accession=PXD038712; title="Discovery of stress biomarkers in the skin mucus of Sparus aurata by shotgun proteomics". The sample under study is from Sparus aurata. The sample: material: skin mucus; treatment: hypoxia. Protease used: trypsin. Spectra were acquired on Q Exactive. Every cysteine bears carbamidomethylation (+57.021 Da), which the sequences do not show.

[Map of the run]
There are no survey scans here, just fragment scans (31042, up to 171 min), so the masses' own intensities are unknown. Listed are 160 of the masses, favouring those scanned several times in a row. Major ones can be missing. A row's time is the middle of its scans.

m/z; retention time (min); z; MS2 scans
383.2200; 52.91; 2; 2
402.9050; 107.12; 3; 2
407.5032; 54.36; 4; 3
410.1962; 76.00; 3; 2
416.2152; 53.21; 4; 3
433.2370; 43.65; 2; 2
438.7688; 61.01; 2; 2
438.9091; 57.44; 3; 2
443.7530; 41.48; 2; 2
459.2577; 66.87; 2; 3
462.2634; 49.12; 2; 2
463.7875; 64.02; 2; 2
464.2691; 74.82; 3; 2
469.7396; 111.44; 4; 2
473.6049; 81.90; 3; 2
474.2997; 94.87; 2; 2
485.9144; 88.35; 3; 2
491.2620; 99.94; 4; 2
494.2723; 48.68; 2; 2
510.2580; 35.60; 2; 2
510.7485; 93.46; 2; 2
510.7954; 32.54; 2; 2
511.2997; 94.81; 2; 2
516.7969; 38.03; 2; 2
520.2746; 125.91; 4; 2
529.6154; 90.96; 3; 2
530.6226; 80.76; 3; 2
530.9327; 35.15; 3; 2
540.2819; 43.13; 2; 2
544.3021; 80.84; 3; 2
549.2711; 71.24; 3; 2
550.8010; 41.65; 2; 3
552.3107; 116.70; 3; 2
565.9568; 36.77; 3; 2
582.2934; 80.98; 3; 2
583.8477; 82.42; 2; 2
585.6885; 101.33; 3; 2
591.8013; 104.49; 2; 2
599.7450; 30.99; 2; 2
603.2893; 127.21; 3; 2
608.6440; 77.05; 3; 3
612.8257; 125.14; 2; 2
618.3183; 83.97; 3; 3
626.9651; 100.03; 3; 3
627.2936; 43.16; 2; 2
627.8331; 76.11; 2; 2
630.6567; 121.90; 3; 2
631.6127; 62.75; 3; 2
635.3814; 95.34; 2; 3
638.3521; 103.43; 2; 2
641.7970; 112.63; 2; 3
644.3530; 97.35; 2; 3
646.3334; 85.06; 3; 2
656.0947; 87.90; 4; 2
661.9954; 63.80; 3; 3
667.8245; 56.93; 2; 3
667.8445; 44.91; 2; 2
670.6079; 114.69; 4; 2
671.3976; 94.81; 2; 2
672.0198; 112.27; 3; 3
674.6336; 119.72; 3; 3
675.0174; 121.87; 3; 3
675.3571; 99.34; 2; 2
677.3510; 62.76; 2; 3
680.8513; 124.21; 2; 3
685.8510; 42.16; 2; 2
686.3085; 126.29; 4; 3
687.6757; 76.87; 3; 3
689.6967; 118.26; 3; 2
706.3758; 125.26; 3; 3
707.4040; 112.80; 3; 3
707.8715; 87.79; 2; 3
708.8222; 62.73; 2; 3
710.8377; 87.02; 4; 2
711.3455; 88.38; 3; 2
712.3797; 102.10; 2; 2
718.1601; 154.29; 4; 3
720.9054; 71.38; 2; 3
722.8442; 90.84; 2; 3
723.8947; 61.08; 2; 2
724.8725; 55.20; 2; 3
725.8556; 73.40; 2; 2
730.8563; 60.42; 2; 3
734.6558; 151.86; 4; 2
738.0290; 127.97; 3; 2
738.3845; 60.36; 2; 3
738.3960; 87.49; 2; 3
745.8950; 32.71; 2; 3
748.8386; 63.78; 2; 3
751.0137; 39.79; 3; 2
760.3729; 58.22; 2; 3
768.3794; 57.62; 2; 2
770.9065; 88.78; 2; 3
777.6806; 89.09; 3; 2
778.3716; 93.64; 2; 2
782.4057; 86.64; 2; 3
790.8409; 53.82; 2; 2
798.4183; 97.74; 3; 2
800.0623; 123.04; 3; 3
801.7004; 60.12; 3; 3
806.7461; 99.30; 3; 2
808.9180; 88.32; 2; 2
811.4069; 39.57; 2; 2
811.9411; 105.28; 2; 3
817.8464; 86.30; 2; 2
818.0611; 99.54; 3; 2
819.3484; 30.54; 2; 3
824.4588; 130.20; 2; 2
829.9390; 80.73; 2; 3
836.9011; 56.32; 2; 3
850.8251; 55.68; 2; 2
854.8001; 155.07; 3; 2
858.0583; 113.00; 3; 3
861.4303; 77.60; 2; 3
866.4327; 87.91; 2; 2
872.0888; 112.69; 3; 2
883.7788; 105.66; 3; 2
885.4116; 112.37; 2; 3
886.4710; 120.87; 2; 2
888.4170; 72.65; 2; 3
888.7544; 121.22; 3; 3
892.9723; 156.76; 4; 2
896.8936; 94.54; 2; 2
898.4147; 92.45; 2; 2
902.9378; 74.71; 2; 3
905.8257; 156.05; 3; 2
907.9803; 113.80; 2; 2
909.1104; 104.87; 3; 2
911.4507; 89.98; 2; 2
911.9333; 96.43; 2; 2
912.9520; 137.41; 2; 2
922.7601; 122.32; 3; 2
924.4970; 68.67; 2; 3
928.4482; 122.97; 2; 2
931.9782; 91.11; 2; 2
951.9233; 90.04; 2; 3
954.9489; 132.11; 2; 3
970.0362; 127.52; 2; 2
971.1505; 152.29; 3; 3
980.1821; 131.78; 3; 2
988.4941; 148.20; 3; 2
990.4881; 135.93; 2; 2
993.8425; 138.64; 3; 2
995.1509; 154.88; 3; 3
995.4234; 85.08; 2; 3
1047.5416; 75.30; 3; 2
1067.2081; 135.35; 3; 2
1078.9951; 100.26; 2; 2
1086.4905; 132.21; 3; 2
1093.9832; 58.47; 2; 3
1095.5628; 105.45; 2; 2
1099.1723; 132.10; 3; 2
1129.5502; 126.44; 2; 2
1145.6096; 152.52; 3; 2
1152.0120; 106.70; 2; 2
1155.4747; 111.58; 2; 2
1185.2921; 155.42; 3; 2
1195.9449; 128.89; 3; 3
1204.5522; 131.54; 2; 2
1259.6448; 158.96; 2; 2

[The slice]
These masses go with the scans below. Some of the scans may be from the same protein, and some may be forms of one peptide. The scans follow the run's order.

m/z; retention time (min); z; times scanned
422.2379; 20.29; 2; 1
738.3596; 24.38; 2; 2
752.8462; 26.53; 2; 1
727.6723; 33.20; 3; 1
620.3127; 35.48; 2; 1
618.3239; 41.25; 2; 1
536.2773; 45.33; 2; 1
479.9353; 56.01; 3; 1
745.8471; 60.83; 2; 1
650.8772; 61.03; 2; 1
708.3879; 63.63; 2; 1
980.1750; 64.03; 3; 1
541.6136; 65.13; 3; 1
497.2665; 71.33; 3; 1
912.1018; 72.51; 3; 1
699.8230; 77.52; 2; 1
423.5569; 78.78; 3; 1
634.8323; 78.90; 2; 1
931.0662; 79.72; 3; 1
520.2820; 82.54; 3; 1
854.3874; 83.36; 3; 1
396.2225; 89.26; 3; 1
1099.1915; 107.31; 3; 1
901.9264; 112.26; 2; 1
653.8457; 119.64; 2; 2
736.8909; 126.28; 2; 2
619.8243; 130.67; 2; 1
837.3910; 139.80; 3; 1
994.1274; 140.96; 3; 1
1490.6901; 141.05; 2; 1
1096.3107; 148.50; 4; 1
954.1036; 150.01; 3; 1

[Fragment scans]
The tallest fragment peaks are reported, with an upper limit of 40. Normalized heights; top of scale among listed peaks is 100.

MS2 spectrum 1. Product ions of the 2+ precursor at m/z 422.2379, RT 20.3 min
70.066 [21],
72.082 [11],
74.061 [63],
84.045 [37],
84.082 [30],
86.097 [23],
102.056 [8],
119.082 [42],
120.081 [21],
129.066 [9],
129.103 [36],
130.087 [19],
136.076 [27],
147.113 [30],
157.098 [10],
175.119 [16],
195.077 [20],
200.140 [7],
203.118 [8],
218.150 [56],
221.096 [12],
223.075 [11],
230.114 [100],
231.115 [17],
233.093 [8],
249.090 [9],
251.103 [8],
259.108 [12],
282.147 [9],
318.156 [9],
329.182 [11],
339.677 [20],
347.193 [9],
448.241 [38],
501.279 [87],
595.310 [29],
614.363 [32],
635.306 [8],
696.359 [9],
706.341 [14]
Call: unknown

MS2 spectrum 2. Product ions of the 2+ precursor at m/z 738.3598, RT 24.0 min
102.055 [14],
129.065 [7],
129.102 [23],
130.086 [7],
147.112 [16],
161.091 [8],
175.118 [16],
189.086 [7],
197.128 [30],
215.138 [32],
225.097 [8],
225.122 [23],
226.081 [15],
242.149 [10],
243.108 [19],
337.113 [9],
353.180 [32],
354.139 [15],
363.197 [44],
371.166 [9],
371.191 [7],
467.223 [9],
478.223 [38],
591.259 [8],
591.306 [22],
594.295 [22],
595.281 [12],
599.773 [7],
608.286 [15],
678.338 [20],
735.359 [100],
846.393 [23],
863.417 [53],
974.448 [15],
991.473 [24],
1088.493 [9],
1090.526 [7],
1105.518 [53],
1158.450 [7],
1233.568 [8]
Call: ELQNQQGSIDSTR
How sure: 0.99
Alternatives: none
From: Spectrin repeat containing, nuclear envelope 1b (syne1b, A0A671XKE3)
Peaks accounted for: [(102.06, "a1"), (161.09, "internal-ST-CO"), (175.12, "y1"), (189.09, "internal-ST"), (215.14, "a2"), (225.12, "b2-H2O"), (242.15, "internal-LQ"), (243.11, "internal-QN"), (353.18, "b3-H2O"), (363.20, "y3"), (371.17, "internal-QNQ"), (371.19, "b3"), (467.22, "b4-H2O"), (478.22, "y4"), (591.31, "y5"), (595.28, "b5-H2O"), (608.29, "y11-H2O++"), (678.34, "y6"), (735.36, "y7"), (846.39, "y8-NH3"), (863.42, "y8"), (974.45, "y9-NH3"), (991.47, "y9"), (1088.49, "y10-NH3"), (1105.52, "y10"), (1233.57, "y11")]

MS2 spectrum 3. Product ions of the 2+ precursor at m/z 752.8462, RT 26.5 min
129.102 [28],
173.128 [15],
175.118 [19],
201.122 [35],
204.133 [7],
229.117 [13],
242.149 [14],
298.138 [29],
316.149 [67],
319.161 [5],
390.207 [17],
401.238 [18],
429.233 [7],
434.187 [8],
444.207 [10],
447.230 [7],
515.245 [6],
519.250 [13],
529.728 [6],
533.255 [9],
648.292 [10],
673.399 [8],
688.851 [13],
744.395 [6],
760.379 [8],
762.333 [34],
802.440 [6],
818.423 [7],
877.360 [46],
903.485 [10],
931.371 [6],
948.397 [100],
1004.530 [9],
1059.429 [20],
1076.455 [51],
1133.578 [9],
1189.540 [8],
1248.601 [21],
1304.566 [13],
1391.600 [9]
Call: ISDLQADNEESQR
How sure: 0.99
Alternatives: none
From: Myosin XVIIIA (MYO18A, A0A671WV74)
Peaks accounted for: [(173.13, "a2"), (175.12, "y1"), (201.12, "b2"), (229.12, "internal-DL"), (242.15, "internal-LQ"), (298.14, "b3-H2O"), (316.15, "b3"), (390.21, "y3"), (401.24, "a4"), (429.23, "b4"), (444.21, "internal-SDLQ"), (519.25, "y4"), (529.73, "y9-H2O++"), (648.29, "y5"), (762.33, "y6"), (877.36, "y7"), (931.37, "y8-NH3"), (948.40, "y8"), (1059.43, "y9-NH3"), (1076.46, "y9"), (1189.54, "y10"), (1304.57, "y11"), (1391.60, "y12")]

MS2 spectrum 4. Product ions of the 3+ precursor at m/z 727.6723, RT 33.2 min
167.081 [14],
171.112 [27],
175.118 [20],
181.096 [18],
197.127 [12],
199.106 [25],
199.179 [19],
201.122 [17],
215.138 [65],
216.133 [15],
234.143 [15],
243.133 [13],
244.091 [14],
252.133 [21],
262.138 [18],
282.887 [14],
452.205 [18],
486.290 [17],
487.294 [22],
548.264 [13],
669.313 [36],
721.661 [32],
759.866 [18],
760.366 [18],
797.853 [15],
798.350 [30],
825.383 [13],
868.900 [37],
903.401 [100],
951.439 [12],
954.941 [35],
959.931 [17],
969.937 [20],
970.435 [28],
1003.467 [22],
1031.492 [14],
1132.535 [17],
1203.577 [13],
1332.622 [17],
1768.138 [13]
Call: SSPTASMSVEATKPEESAQDK selected as M+1
How sure: 0.90
Alternatives: none
From: E3 ubiquitin-protein ligase (UBR1, A0A671W4F3)
Peaks accounted for: [(171.11, "internal-PT-CO"), (181.10, "internal-PT-H2O"), (199.11, "internal-PT"), (244.09, "internal-QD"), (262.14, "y2"), (452.21, "y8++"), (548.26, "y5"), (669.31, "y19+++"), (721.66, "precursor-NH3+++"), (759.87, "y14++"), (760.37, "y14++ isotope"), (825.38, "y15++"), (868.90, "y16++"), (903.40, "y8"), (954.94, "y18++"), (959.93, "b19++"), (1003.47, "y19++"), (1031.49, "y9"), (1132.54, "y10"), (1203.58, "y11"), (1332.62, "y12")]

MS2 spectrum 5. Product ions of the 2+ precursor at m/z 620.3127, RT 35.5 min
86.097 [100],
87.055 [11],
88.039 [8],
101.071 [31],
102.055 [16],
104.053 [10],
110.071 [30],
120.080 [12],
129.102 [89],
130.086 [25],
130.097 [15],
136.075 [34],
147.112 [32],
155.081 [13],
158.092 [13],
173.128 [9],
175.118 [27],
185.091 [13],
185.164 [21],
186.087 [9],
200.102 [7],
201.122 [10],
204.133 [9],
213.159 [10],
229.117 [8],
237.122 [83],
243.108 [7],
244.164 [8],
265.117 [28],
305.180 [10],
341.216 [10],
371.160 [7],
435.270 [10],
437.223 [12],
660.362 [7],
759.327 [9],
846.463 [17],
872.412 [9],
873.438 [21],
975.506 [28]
Call: TYESVNQLSAK
How sure: 0.99
Alternatives: none
From: Spectrin repeat containing, nuclear envelope 1b (syne1b, A0A671XKE3)
Peaks accounted for: [(86.10, "immonium L/I"), (87.06, "immonium N"), (101.07, "immonium Q"), (102.06, "immonium E"), (129.10, "y1-H2O"), (130.09, "y1-NH3"), (136.08, "immonium Y"), (147.11, "y1"), (201.12, "y2-NH3"), (237.12, "a2"), (243.11, "internal-NQ"), (265.12, "b2"), (305.18, "y3"), (660.36, "y6"), (846.46, "y8"), (975.51, "y9")]

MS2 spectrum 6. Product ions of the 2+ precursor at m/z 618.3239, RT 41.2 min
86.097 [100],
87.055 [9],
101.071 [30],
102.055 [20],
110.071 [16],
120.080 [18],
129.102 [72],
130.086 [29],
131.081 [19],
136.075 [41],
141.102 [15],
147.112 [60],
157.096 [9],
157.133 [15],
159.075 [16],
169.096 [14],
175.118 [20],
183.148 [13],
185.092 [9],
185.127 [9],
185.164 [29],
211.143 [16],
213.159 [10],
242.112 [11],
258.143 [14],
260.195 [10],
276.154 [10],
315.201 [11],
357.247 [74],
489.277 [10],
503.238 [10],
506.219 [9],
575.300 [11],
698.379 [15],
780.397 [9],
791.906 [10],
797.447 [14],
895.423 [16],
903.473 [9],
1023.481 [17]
Call: LVQDYQSLNR
How sure: 0.99
Alternatives: none
From: Spectrin repeat containing, nuclear envelope 1b (syne1b, A0A671XKE3)
Peaks accounted for: [(86.10, "immonium L/I"), (87.06, "immonium N"), (101.07, "immonium Q"), (136.08, "immonium Y"), (175.12, "y1"), (185.16, "a2"), (213.16, "b2"), (489.28, "y4"), (503.24, "y8-H2O++"), (506.22, "internal-VQDY"), (780.40, "y6"), (895.42, "y7"), (1023.48, "y8")]

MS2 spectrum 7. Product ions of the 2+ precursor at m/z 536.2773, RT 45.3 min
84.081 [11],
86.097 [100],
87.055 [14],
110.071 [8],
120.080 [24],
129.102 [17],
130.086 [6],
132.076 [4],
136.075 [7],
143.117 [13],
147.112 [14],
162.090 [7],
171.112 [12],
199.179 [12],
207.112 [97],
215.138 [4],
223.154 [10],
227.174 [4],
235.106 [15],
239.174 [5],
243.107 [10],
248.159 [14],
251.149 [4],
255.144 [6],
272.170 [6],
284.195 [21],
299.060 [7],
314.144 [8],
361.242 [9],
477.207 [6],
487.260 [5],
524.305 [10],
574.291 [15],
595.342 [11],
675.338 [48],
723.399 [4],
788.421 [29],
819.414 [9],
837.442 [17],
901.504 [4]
Call: SFNQAYLTK
How sure: 0.99
Alternatives: none
From: N-alpha-acetyltransferase 15, NatA auxiliary subunit (NAA15, A0A671YSV6)
Peaks accounted for: [(84.08, "immonium K-NH3"), (86.10, "immonium L/I"), (87.06, "immonium N"), (120.08, "immonium F"), (129.10, "y1-H2O"), (130.09, "y1-NH3"), (136.08, "immonium Y"), (147.11, "y1"), (207.11, "a2"), (215.14, "internal-LT"), (235.11, "b2"), (243.11, "internal-NQ"), (248.16, "y2"), (314.14, "internal-NQA"), (361.24, "y3"), (477.21, "b4"), (524.31, "y4"), (595.34, "y5"), (723.40, "y6"), (837.44, "y7")]

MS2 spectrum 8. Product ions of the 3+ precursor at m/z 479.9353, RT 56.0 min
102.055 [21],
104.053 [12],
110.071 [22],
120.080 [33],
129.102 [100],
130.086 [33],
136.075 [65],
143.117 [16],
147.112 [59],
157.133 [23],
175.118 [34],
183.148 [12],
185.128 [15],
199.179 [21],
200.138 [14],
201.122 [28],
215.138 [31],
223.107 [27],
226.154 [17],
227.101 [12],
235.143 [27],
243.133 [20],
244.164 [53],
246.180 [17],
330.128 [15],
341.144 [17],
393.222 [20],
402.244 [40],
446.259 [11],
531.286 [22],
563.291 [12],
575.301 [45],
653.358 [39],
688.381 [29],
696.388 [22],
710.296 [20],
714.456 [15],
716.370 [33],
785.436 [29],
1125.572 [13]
Call: LAKPENPLEEAVK
How sure: 0.99
Alternatives: none
From: a variant or close relative of N-alpha-acetyltransferase 15, NatA auxiliary subunit (NAA15, A0A671YSV6)
Peaks accounted for: [(102.06, "immonium E"), (129.10, "y1-H2O"), (130.09, "y1-NH3"), (147.11, "y1"), (157.13, "a2"), (185.13, "b2"), (246.18, "y2"), (330.13, "internal-EEA"), (341.14, "internal-PEN"), (393.22, "y7++"), (446.26, "y4"), (563.29, "y10++"), (575.30, "y5"), (653.36, "b6"), (688.38, "y6"), (785.44, "y7"), (1125.57, "y10")]

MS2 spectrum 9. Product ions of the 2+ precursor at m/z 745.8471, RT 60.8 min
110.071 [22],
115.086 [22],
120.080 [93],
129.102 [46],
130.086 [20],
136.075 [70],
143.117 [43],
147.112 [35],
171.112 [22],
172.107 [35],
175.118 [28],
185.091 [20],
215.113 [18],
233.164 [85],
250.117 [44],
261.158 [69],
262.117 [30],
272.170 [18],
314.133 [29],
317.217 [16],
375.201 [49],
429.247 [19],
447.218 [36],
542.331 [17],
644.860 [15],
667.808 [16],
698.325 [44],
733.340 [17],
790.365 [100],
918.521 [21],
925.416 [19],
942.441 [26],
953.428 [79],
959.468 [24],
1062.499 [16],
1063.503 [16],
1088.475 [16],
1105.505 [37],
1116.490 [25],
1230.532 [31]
Call: LFNYYGSAQGENK
How sure: 0.99
Alternatives: none
From: Myosin XVIIIA (MYO18A, A0A671WV74)
Peaks accounted for: [(120.08, "immonium F"), (129.10, "y1-H2O"), (130.09, "y1-NH3"), (136.08, "immonium Y"), (147.11, "y1"), (233.16, "a2"), (261.16, "b2"), (262.12, "internal-FN"), (375.20, "b3"), (447.22, "y4"), (733.34, "y7"), (790.37, "y8"), (953.43, "y9"), (1116.49, "y10"), (1230.53, "b11")]

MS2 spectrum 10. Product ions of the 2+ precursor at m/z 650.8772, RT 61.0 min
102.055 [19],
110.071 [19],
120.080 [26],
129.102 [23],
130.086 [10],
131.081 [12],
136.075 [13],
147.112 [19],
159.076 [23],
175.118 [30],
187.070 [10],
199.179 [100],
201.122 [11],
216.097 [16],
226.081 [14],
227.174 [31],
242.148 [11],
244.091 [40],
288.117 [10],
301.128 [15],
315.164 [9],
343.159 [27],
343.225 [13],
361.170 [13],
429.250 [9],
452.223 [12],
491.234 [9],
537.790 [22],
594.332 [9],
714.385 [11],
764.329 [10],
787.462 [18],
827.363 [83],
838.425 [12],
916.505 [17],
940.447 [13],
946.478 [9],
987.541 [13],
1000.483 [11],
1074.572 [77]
Call: LISAEIERIEK
How sure: 0.99
Alternatives: none
From: KH domain-containing, RNA-binding, signal transduction-associated protein 1 (KHDRBS1, A0A671XDZ3)
Peaks accounted for: [(102.06, "immonium E"), (129.10, "y1-H2O"), (130.09, "y1-NH3"), (147.11, "y1"), (199.18, "a2"), (227.17, "b2"), (288.12, "internal-SAE"), (537.79, "y9++"), (594.33, "y10++"), (787.46, "y6"), (916.51, "y7"), (987.54, "y8"), (1074.57, "y9")]

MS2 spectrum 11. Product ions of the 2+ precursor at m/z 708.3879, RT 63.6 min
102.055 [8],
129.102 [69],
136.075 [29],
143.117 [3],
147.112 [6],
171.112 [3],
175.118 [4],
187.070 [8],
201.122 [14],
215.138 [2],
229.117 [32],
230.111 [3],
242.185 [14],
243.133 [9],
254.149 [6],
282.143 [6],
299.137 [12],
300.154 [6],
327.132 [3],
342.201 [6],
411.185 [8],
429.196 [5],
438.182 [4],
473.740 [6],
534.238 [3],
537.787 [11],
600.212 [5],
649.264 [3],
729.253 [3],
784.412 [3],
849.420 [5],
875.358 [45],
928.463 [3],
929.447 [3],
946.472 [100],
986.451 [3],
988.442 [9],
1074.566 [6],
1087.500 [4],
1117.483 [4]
Call: DLLKPGTVNAMTR
How sure: 0.90
Alternatives: none
From: Leukocyte elastase inhibitor (SERPINB1, A0A671VW89)
Peaks accounted for: [(175.12, "y1"), (201.12, "a2"), (229.12, "b2"), (342.20, "b3"), (473.74, "y9++"), (537.79, "y10++"), (849.42, "y8"), (928.46, "y9-H2O"), (929.45, "y9-NH3"), (946.47, "y9"), (1074.57, "y10")]
Probably mixed in: EGLELPEDEEEK (2+), giving y1 147.11, b2 187.07, b3 300.15, b4 429.20, y4 534.24, y5 649.26, y7 875.36, y8 988.44, y9 1117.48

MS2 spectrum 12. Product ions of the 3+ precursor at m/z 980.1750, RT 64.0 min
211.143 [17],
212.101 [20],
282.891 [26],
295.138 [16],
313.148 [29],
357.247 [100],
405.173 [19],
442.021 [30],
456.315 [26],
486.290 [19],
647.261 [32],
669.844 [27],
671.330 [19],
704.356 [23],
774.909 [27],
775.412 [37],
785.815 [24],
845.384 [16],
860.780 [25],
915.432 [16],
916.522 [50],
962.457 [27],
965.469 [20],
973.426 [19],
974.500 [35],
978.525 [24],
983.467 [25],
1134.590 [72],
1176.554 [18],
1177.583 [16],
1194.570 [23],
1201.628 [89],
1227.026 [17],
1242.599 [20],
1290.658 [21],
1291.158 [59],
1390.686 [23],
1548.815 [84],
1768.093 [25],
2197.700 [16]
Call: ETKPSQPSQPNPVPLHPETSTTEVPIK
How sure: 0.90
Alternatives: none
From: ASPSCR1 tether for SLC2A4, UBX domain containing (aspscr1, A0A671TLF3)
Peaks accounted for: [(211.14, "internal-PL"), (212.10, "internal-PN"), (295.14, "internal-PSQ-H2O"), (313.15, "internal-PSQ"), (357.25, "y3"), (456.32, "y4"), (669.84, "y12++"), (671.33, "b6"), (774.91, "y14++"), (775.41, "y14++ isotope"), (860.78, "y24+++"), (965.47, "b9-H2O"), (974.50, "precursor-NH3+++"), (978.53, "y18++"), (983.47, "b9"), (1134.59, "y21++"), (1176.55, "b11-H2O"), (1177.58, "b22++"), (1194.57, "b11"), (1201.63, "y11"), (1290.66, "y24++"), (1291.16, "y24++ isotope"), (1390.69, "b13"), (1548.82, "y14")]

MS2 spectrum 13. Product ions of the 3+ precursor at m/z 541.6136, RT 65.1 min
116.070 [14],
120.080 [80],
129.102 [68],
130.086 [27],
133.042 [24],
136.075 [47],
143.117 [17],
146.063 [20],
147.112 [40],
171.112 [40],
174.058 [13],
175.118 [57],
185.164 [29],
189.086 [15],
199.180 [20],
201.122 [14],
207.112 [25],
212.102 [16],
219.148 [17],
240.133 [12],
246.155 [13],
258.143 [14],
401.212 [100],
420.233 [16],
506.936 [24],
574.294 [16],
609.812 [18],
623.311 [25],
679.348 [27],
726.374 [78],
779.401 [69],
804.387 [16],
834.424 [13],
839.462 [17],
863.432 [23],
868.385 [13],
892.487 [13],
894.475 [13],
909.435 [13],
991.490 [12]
Call: LGSFAGVQHPIDPER
How sure: 0.99
Alternatives: none
From: E3 ubiquitin-protein ligase XIAP (xiap, A0A671YXK3)
Peaks accounted for: [(120.08, "immonium F"), (143.12, "a2"), (171.11, "b2"), (175.12, "y1"), (240.13, "b3-H2O"), (258.14, "b3"), (401.21, "y3"), (574.29, "y10++"), (609.81, "y11++"), (726.37, "y6"), (863.43, "y7"), (991.49, "y8")]

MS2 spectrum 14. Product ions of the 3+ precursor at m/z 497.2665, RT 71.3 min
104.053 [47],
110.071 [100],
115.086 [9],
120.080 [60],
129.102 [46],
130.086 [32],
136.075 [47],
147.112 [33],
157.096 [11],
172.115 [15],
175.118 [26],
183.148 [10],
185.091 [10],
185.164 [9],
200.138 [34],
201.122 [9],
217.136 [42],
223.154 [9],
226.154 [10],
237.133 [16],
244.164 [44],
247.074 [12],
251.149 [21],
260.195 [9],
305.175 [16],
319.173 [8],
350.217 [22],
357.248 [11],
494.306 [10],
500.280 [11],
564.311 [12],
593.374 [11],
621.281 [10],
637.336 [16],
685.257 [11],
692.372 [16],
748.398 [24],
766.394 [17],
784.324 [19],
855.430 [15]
Call: MDVHSDVIVHLPK
How sure: 0.99
Alternatives: none
From: Leukocyte elastase inhibitor (SERPINB1, A0A671VW89)
Peaks accounted for: [(104.05, "immonium M"), (110.07, "immonium H"), (129.10, "y1-H2O"), (130.09, "y1-NH3"), (147.11, "y1"), (226.15, "y2-H2O"), (244.16, "y2"), (247.07, "b2"), (350.22, "internal-IVH"), (357.25, "y3"), (494.31, "y4"), (564.31, "y10-NH3++"), (593.37, "y5"), (685.26, "b6"), (784.32, "b7")]

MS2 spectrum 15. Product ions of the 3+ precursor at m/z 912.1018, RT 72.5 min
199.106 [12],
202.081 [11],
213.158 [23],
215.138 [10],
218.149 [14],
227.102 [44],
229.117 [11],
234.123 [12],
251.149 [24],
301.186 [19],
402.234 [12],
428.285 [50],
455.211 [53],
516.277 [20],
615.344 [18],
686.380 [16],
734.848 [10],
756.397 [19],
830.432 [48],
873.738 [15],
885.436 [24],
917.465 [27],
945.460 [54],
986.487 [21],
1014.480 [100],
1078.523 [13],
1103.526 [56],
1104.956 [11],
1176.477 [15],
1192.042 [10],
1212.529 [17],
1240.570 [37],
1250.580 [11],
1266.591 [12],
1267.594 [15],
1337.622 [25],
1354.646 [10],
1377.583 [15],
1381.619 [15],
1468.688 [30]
Call: TIRDGNVEEPEIDYSADGSAVNTGPK
How sure: 0.99
Alternatives: none
From: Phosducin-like (PDCL, A0A671XNN1)
Peaks accounted for: [(199.11, "internal-EP-CO"), (215.14, "b2"), (227.10, "internal-EP"), (229.12, "internal-VE"), (301.19, "y3"), (402.23, "y4"), (455.21, "internal-VEEP"), (516.28, "y5"), (615.34, "y6"), (686.38, "y7"), (734.85, "b13++"), (756.40, "b7"), (830.43, "y9"), (885.44, "b8"), (945.46, "y10"), (986.49, "a9"), (1014.48, "b9"), (1103.53, "y12"), (1240.57, "b11"), (1266.59, "y13"), (1267.59, "y13 isotope"), (1381.62, "y14"), (1468.69, "b13")]

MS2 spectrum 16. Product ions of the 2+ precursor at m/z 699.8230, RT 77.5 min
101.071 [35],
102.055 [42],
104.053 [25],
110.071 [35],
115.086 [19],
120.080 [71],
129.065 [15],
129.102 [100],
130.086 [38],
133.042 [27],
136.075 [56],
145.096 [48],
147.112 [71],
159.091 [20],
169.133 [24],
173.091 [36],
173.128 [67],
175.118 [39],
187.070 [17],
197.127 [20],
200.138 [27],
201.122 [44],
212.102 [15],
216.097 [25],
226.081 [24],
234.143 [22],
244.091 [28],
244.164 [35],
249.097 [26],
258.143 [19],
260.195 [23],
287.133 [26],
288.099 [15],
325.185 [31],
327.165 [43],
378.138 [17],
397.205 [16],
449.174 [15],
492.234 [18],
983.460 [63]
Call: TANEPWTMAYSK
How sure: 0.99
Alternatives: none
From: Cap-specific mRNA (nucleoside-2'-O-)-methyltransferase 1 (CMTR1, A0A671XG32)
Peaks accounted for: [(102.06, "immonium E"), (104.05, "immonium M"), (129.10, "y1-H2O"), (130.09, "y1-NH3"), (136.08, "immonium Y"), (145.10, "a2"), (147.11, "y1"), (159.09, "immonium W"), (173.09, "b2"), (234.14, "y2"), (287.13, "b3"), (397.21, "y3"), (492.23, "y8++"), (983.46, "y8")]

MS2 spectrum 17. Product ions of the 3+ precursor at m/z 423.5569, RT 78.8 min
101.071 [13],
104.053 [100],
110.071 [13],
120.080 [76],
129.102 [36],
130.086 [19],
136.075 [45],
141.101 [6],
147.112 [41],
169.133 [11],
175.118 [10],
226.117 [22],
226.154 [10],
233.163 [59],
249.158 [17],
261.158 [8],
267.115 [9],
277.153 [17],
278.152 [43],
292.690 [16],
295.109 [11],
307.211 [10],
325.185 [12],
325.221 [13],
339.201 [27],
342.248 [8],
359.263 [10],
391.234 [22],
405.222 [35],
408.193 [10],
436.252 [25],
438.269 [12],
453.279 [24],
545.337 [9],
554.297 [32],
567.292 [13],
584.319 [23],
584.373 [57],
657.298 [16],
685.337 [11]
Call: KPVQMMYLMK
How sure: 0.99
Alternatives: none
From: Leukocyte elastase inhibitor (SERPINB1, A0A671VW89)
Peaks accounted for: [(101.07, "immonium Q"), (104.05, "immonium M"), (129.10, "y1-H2O"), (130.09, "y1-NH3"), (136.08, "immonium Y"), (147.11, "y1"), (226.15, "b2"), (249.16, "internal-YL-CO"), (267.12, "internal-MY-CO"), (277.15, "internal-YL"), (278.15, "y2"), (295.11, "internal-MY"), (307.21, "b3-H2O"), (325.19, "internal-PVQ"), (325.22, "b3"), (391.23, "y3"), (408.19, "internal-MYL"), (436.25, "b4-NH3"), (453.28, "b4"), (554.30, "y4"), (567.29, "b5-NH3"), (584.32, "b5"), (685.34, "y5")]

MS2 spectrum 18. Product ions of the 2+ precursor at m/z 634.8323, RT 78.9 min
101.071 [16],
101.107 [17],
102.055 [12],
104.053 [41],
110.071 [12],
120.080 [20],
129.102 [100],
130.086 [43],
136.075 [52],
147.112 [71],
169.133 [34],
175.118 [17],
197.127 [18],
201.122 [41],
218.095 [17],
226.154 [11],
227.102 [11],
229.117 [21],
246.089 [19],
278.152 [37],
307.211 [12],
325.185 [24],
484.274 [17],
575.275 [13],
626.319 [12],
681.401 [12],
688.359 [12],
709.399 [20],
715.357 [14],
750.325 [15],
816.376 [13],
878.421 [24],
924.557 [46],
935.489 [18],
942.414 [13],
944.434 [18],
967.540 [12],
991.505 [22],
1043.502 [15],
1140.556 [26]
Same neutral mass as scan 17, in a different charge state and at about the same time. The peaks in common include scan 17's b2, y1 and y2.
Call: KPVQMMYLMK
How sure: 0.99
Alternatives: none
From: Leukocyte elastase inhibitor (SERPINB1, A0A671VW89)
Peaks accounted for: [(101.07, "immonium Q"), (101.11, "a1"), (104.05, "immonium M"), (129.10, "y1-H2O"), (130.09, "y1-NH3"), (136.08, "immonium Y"), (147.11, "y1"), (169.13, "internal-PV-CO"), (197.13, "internal-PV"), (226.15, "b2"), (278.15, "y2"), (307.21, "b3-H2O"), (325.19, "internal-PVQ"), (626.32, "precursor-NH3++"), (715.36, "b6"), (750.33, "internal-PVQMMY"), (816.38, "y6"), (878.42, "b7"), (944.43, "y7"), (991.51, "b8"), (1043.50, "y8"), (1140.56, "y9")]

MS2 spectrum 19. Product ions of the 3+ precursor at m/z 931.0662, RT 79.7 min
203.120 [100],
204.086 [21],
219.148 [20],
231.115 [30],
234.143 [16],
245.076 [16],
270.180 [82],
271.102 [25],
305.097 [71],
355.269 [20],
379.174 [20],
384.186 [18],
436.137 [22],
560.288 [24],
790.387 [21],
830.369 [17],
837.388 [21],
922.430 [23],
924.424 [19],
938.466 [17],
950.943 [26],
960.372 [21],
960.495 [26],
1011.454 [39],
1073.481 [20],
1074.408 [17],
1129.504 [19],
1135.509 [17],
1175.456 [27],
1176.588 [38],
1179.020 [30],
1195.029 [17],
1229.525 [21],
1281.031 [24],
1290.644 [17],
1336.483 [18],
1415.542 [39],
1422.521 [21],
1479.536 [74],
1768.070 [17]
Call: MVGDDEDEGALSDSEGHSGLAADDLASK
How sure: 0.90
Alternatives: none
From: Protein phosphatase 1, regulatory (inhibitor) subunit 2 (ppp1r2, A0A671Z4H0)
Peaks accounted for: [(203.12, "a2"), (231.12, "b2"), (234.14, "y2"), (790.39, "y8"), (830.37, "y17++"), (922.43, "y19++"), (950.94, "y20++"), (960.50, "y10"), (1281.03, "y26++")]

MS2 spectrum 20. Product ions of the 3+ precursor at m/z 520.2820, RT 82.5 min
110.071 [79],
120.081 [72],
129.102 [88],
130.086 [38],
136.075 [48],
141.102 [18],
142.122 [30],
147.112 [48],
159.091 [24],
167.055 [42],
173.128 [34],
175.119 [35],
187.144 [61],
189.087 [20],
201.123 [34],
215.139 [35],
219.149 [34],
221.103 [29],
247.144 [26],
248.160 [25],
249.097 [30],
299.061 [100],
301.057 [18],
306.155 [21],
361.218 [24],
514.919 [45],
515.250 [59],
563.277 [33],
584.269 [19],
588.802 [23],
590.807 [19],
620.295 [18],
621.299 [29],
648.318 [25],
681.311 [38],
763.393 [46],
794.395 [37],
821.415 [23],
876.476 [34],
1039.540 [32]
Call: LTPAHYLSLSDVSR
How sure: 0.99
Alternatives: none
From: Dolichyl-diphosphooligosaccharide--protein glycosyltransferase subunit 2 (RPN2, A0A671Z421)
Peaks accounted for: [(110.07, "immonium H"), (136.08, "immonium Y"), (175.12, "y1"), (187.14, "a2"), (215.14, "b2"), (306.16, "internal-PAH"), (361.22, "y3"), (563.28, "y5"), (588.80, "y10++"), (590.81, "b11-H2O++"), (763.39, "y7"), (876.48, "y8"), (1039.54, "y9")]

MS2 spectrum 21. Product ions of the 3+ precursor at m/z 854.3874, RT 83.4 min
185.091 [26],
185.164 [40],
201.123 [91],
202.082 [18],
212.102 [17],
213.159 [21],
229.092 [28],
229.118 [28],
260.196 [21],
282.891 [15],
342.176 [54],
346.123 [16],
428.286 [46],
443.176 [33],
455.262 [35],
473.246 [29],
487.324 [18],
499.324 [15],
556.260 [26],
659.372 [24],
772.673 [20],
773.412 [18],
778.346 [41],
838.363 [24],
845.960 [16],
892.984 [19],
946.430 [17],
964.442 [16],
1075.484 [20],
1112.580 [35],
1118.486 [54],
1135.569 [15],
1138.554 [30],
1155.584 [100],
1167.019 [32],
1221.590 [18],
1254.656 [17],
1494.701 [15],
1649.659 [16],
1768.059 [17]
Call: DIPSEEIKTGEEDDDDNGDNLLK
How sure: 0.90
Alternatives: none
From: THO complex 1 (THOC1, A0A671XYG0)
Peaks accounted for: [(201.12, "a2"), (229.12, "b2"), (260.20, "y2"), (346.12, "internal-SEE"), (443.18, "internal-PSEE"), (487.32, "y4"), (556.26, "internal-PSEEI"), (659.37, "y6"), (773.41, "y7"), (778.35, "y21+++"), (1118.49, "y10"), (1167.02, "y21++"), (1649.66, "y15")]

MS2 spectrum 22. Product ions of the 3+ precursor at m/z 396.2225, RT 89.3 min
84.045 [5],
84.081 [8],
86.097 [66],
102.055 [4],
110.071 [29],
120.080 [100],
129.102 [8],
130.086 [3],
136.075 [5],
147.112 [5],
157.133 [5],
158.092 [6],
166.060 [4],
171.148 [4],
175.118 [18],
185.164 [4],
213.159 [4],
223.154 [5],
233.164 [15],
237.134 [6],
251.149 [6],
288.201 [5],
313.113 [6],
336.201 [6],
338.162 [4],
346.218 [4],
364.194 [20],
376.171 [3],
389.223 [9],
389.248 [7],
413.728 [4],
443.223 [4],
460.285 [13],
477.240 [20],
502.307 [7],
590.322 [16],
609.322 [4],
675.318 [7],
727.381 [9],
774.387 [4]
Call: KVCIPEVVDK
How sure: 0.90
Alternatives: none
From: Myosin XVIIIA (MYO18A, A0A671WV74)
Peaks accounted for: [(84.05, "immonium E-H2O"), (84.08, "immonium K-NH3"), (86.10, "immonium L/I"), (102.06, "immonium E"), (129.10, "y1-H2O"), (130.09, "y1-NH3"), (147.11, "y1"), (251.15, "b4++"), (364.19, "b6++"), (413.73, "b7++"), (460.29, "y4"), (727.38, "b6")]

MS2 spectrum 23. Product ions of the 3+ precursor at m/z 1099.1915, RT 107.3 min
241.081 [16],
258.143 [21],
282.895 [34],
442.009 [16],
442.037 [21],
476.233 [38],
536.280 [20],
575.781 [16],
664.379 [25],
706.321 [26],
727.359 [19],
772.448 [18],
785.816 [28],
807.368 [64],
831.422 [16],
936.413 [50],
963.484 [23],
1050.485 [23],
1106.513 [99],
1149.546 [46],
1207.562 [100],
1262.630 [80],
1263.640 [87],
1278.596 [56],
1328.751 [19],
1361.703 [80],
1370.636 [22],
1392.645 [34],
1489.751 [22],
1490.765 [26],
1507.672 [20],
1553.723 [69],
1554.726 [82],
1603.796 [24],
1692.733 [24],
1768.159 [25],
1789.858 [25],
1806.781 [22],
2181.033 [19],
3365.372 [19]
Call: VGEAGAEIVHDALVQNGENNATGLETTEAEEK
How sure: 0.99
Alternatives: none
From: Paralemmin 3 (palm3, A0A671U4L7)
Peaks accounted for: [(258.14, "a3"), (476.23, "y4"), (706.32, "y6"), (727.36, "b8"), (807.37, "y7"), (936.41, "y8"), (963.48, "b10"), (1106.51, "y10"), (1149.55, "b12"), (1207.56, "y11"), (1262.63, "b13"), (1263.64, "b13 isotope"), (1278.60, "y12"), (1361.70, "b14"), (1392.65, "y13"), (1489.75, "b15"), (1490.77, "b15 isotope"), (1603.80, "b16"), (1692.73, "y16"), (1789.86, "b18"), (1806.78, "y17")]

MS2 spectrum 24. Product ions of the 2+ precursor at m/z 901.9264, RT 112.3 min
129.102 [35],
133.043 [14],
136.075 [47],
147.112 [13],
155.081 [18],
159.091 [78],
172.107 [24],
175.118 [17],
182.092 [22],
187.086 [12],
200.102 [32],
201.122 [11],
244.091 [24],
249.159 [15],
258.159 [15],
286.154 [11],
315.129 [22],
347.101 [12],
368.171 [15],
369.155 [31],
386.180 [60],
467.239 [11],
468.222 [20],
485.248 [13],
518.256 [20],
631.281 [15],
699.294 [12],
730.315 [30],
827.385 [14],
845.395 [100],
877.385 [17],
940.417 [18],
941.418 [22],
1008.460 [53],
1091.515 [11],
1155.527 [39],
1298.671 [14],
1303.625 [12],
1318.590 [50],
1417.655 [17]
Call: QAWVYFYPTEDQQK
How sure: 0.99
Alternatives: none
From: Inter-alpha-trypsin inhibitor heavy chain 3b, tandem duplicate 2 (itih3b.2, A0A671YDN4)
Peaks accounted for: [(129.10, "y1-H2O"), (136.08, "immonium Y"), (147.11, "y1"), (159.09, "immonium W"), (172.11, "a2"), (182.09, "b2-H2O"), (200.10, "b2"), (244.09, "internal-DQ"), (258.16, "internal-WV-CO"), (286.15, "internal-WV"), (368.17, "b3-H2O"), (369.16, "b3-NH3"), (386.18, "b3"), (467.24, "b4-H2O"), (468.22, "b4-NH3"), (485.25, "b4"), (518.26, "y4"), (631.28, "b5-NH3"), (699.29, "internal-PTEDQQ"), (827.39, "y7-H2O"), (845.40, "y7"), (941.42, "b7-NH3"), (1008.46, "y8"), (1155.53, "y9"), (1318.59, "y10"), (1417.66, "y11")]

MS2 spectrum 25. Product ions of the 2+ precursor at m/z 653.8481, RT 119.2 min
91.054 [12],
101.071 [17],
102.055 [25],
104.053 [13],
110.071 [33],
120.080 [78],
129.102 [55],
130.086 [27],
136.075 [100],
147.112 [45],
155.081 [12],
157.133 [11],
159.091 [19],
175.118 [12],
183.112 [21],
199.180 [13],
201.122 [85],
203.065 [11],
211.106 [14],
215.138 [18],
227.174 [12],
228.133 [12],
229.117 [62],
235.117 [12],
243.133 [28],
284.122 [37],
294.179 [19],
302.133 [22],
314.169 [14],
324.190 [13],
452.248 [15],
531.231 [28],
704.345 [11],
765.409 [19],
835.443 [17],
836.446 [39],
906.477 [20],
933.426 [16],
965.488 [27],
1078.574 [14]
Call: EVIEAIAESAFK
How sure: 0.99
Alternatives: none
From: 1-phosphatidylinositol 4,5-bisphosphate phosphodiesterase (PLCB3, A0A671Z142)
Peaks accounted for: [(102.06, "a1"), (120.08, "immonium F"), (129.10, "y1-H2O"), (130.09, "y1-NH3"), (147.11, "y1"), (201.12, "a2"), (211.11, "b2-H2O"), (215.14, "internal-IE-CO"), (229.12, "b2"), (243.13, "internal-IE"), (294.18, "y2"), (314.17, "internal-IEA"), (324.19, "b3-H2O"), (452.25, "y4"), (765.41, "y7"), (836.45, "y8"), (965.49, "y9"), (1078.57, "y10")]

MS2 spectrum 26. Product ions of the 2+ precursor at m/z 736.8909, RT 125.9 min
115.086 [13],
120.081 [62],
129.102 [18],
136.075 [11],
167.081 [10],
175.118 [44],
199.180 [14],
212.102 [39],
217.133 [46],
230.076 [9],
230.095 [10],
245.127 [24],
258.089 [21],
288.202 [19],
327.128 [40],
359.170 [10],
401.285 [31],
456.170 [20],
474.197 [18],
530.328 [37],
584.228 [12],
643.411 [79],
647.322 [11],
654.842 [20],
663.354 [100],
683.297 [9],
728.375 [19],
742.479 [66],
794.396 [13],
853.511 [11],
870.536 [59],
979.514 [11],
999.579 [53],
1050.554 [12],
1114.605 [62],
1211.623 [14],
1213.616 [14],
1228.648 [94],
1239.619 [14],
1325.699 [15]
Call: not identified

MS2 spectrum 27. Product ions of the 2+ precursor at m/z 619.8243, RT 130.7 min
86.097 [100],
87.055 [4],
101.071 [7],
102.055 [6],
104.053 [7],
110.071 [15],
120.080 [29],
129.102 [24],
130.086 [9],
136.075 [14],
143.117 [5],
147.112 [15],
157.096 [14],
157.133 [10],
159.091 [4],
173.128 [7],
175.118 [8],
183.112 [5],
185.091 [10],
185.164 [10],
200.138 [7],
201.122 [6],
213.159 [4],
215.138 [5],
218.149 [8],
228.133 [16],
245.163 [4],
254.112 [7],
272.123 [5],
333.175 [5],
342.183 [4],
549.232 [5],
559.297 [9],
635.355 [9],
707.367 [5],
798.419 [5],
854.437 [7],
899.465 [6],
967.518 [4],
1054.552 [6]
Call: SPSLFNFIDAK
How sure: 0.99
Alternatives: none
From: THO complex 1 (THOC1, A0A671XYG0)
Peaks accounted for: [(86.10, "immonium L/I"), (87.06, "immonium N"), (120.08, "immonium F"), (129.10, "y1-H2O"), (130.09, "y1-NH3"), (147.11, "y1"), (157.10, "a2"), (185.09, "b2"), (200.14, "y2-H2O"), (201.12, "y2-NH3"), (218.15, "y2"), (254.11, "b3-H2O"), (272.12, "b3"), (333.18, "y3"), (707.37, "y6"), (854.44, "y7"), (967.52, "y8"), (1054.55, "y9")]

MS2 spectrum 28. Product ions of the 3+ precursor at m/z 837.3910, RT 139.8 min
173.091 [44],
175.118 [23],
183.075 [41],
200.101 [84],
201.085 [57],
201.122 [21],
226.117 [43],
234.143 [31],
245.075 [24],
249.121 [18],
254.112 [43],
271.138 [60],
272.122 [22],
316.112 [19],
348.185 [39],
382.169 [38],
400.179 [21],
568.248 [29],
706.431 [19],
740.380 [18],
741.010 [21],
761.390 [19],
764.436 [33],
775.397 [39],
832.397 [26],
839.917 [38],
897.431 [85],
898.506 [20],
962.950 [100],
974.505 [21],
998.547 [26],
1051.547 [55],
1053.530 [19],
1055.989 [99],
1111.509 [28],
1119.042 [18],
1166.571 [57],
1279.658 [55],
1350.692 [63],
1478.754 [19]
Call: EAAQWMDEAQALDTADRFINSK
How sure: 0.99
Alternatives: none
From: N-alpha-acetyltransferase 15, NatA auxiliary subunit (NAA15, A0A671YSV6)
Peaks accounted for: [(173.09, "a2"), (183.08, "b2-H2O"), (200.10, "internal-AQ"), (201.09, "b2"), (234.14, "y2"), (245.08, "internal-DE"), (254.11, "b3-H2O"), (271.14, "internal-AAQ"), (272.12, "b3"), (316.11, "internal-DEA"), (348.19, "y3"), (382.17, "b4-H2O"), (400.18, "b4"), (568.25, "b5-H2O"), (764.44, "y6"), (775.40, "y14++"), (839.92, "y15++"), (897.43, "y16++"), (962.95, "y17++"), (1051.55, "y9"), (1055.99, "y18++"), (1111.51, "y19-NH3++"), (1166.57, "y10"), (1279.66, "y11"), (1350.69, "y12"), (1478.75, "y13")]

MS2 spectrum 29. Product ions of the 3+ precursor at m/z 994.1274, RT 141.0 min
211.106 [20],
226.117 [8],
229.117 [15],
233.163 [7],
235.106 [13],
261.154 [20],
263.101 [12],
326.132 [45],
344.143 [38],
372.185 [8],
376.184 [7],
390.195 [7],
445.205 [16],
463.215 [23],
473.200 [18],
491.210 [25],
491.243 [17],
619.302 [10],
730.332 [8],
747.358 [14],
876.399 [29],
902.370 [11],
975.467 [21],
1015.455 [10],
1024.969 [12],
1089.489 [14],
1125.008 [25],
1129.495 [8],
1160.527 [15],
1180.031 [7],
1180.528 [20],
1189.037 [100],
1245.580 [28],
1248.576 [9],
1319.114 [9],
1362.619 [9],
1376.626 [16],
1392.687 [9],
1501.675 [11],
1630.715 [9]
Call: EVDFIGAAEACRGEINSWVEQQTENK
How sure: 0.99
Alternatives: none
From: Leukocyte elastase inhibitor (SERPINB1, A0A671VW89)
Peaks accounted for: [(211.11, "b2-H2O"), (229.12, "b2"), (235.11, "internal-DF-CO"), (261.15, "y2"), (263.10, "internal-DF"), (326.13, "b3-H2O"), (344.14, "b3"), (372.19, "y3-H2O"), (376.18, "internal-DFI"), (390.20, "y3"), (463.22, "a4"), (473.20, "b4-H2O"), (491.21, "b4"), (491.24, "y4"), (619.30, "y5"), (730.33, "y6-NH3"), (747.36, "y6"), (876.40, "y7"), (975.47, "y8"), (1024.97, "y17++"), (1089.49, "y18++"), (1125.01, "y19++"), (1160.53, "y20++"), (1180.03, "y21-H2O++"), (1180.53, "y21-NH3++"), (1189.04, "y21++"), (1248.58, "y10"), (1319.11, "y23++"), (1362.62, "y11"), (1376.63, "b13")]

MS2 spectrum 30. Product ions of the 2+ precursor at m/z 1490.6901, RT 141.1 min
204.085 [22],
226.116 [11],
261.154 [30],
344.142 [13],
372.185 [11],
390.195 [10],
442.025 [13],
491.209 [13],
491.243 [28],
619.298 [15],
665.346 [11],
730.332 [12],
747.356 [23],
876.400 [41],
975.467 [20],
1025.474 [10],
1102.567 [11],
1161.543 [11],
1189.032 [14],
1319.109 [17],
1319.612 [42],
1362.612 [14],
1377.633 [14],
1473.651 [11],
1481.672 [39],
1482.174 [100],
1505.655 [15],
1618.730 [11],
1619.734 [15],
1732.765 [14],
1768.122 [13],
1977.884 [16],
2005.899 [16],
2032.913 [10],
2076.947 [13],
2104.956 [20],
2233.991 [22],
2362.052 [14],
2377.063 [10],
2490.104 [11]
The same neutral mass as scan 29, in a different charge state and at about the same time. Recurring here: that scan's y4, y5, y6, y7, y8, y11, y21++ and y23++.
Call: EVDFIGAAEACRGEINSWVEQQTENK
How sure: 0.99
Alternatives: none
From: Leukocyte elastase inhibitor (SERPINB1, A0A671VW89)
Peaks accounted for: [(261.15, "y2"), (344.14, "b3"), (372.19, "y3-H2O"), (390.20, "y3"), (491.21, "b4"), (491.24, "y4"), (619.30, "y5"), (730.33, "y6-NH3"), (747.36, "y6"), (876.40, "y7"), (975.47, "y8"), (1161.54, "y9"), (1189.03, "y21++"), (1319.11, "y23++"), (1319.61, "y23++ isotope"), (1362.61, "y11"), (1481.67, "precursor-H2O++"), (1482.17, "precursor-NH3++"), (1505.66, "b14"), (1618.73, "b15"), (1619.73, "b15 isotope"), (1732.77, "b16"), (1977.88, "y16"), (2005.90, "b18"), (2104.96, "b19"), (2233.99, "b20"), (2362.05, "b21"), (2377.06, "y21"), (2490.10, "b22")]

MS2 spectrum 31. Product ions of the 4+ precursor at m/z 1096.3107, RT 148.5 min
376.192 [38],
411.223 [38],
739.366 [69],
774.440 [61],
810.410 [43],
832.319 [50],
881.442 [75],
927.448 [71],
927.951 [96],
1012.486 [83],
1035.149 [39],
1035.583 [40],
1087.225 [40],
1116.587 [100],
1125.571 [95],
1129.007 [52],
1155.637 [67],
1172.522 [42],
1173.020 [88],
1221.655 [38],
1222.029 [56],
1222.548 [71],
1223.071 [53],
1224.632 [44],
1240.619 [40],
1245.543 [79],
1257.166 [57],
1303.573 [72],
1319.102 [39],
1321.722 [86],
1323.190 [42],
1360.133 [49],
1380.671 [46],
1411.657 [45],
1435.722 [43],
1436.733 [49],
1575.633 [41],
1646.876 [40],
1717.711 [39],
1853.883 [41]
Call: ELDLRGPSVPSDLVLIGDHAFPLAMNSQGQVLMAASLYGSGR
How sure: 0.35
Alternatives: none
Peaks accounted for: [(376.19, "y4"), (739.37, "y7"), (810.41, "y8"), (881.44, "y9"), (1012.49, "y10"), (1116.59, "b21++"), (1125.57, "y11"), (1221.66, "b23++"), (1224.63, "y12"), (1257.17, "b24++")]

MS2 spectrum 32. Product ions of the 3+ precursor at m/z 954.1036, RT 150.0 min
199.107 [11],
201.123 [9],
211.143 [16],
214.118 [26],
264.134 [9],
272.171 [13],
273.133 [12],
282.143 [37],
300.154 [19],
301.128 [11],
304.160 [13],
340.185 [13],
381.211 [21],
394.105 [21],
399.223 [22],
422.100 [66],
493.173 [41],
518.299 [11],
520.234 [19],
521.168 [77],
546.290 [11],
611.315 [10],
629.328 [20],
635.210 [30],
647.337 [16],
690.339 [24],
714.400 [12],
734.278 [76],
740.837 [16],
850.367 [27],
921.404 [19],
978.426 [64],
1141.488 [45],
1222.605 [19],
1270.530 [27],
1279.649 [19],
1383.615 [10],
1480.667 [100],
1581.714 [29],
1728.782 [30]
Call: no reliable match

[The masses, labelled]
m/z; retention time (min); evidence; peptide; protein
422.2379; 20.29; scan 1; unknown; -
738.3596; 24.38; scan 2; ELQNQQGSIDSTR; syne1b
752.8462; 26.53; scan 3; ISDLQADNEESQR; MYO18A
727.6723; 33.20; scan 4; SSPTASMSVEATKPEESAQDK selected as M+1; UBR1
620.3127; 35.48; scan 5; TYESVNQLSAK; syne1b
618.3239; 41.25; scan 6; LVQDYQSLNR; syne1b
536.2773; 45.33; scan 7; SFNQAYLTK; NAA15
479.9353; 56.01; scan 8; LAKPENPLEEAVK; a variant or close relative of NAA15
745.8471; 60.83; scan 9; LFNYYGSAQGENK; MYO18A
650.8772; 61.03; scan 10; LISAEIERIEK; KHDRBS1
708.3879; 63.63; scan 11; DLLKPGTVNAMTR; SERPINB1
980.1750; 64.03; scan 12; ETKPSQPSQPNPVPLHPETSTTEVPIK; aspscr1
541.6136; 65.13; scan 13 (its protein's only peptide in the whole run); LGSFAGVQHPIDPER; xiap (rests on one peptide)
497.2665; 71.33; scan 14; MDVHSDVIVHLPK; SERPINB1
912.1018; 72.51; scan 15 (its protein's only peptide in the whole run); TIRDGNVEEPEIDYSADGSAVNTGPK; PDCL (rests on one peptide)
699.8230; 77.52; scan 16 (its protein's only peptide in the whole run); TANEPWTMAYSK; CMTR1 (rests on one peptide)
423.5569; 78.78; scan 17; KPVQMMYLMK; SERPINB1
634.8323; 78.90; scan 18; KPVQMMYLMK; SERPINB1
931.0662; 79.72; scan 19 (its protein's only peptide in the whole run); MVGDDEDEGALSDSEGHSGLAADDLASK; ppp1r2 (rests on one peptide)
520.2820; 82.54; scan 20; LTPAHYLSLSDVSR; RPN2
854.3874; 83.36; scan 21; DIPSEEIKTGEEDDDDNGDNLLK; THOC1
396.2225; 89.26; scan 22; KVCIPEVVDK; MYO18A
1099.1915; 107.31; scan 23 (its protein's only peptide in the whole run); VGEAGAEIVHDALVQNGENNATGLETTEAEEK; palm3 (rests on one peptide)
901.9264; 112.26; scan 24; QAWVYFYPTEDQQK; itih3b.2
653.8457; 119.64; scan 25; EVIEAIAESAFK; PLCB3
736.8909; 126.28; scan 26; unknown; -
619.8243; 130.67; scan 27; SPSLFNFIDAK; THOC1
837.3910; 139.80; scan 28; EAAQWMDEAQALDTADRFINSK; NAA15
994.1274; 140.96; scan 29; EVDFIGAAEACRGEINSWVEQQTENK; SERPINB1
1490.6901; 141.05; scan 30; EVDFIGAAEACRGEINSWVEQQTENK; SERPINB1
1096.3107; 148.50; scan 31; ELDLRGPSVPSDLVLIGDHAFPLAMNSQGQVLMAASLYGSGR (only a guess); -
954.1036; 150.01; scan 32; unknown; -

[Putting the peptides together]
- Scans 2, 5 and 6: 3 peptides of Spectrin repeat containing, nuclear envelope 1b (syne1b, A0A671XKE3). These scans cover residues 2260-2272, 2300-2310 and 6515-6524 of its 8613 residues.
- Scans 3, 9 and 22: 3 peptides of Myosin XVIIIA (MYO18A, A0A671WV74). These scans cover residues 197-206, 903-915 and 1362-1374 of its 2446 residues.
- Scans 7, 8 and 28: 3 peptides of N-alpha-acetyltransferase 15, NatA auxiliary subunit (NAA15, A0A671YSV6) or of its close relatives.
- Scans 11, 14, 17, 18, 29 and 30: 4 peptides of Leukocyte elastase inhibitor (SERPINB1, A0A671VW89). These scans cover residues 175-200, 203-215, 250-259 and 321-333 of its 437 residues.
- Scans 21 and 27: 2 peptides of THO complex 1 (THOC1, A0A671XYG0). These scans cover residues 3-13 and 536-558 of its 658 residues.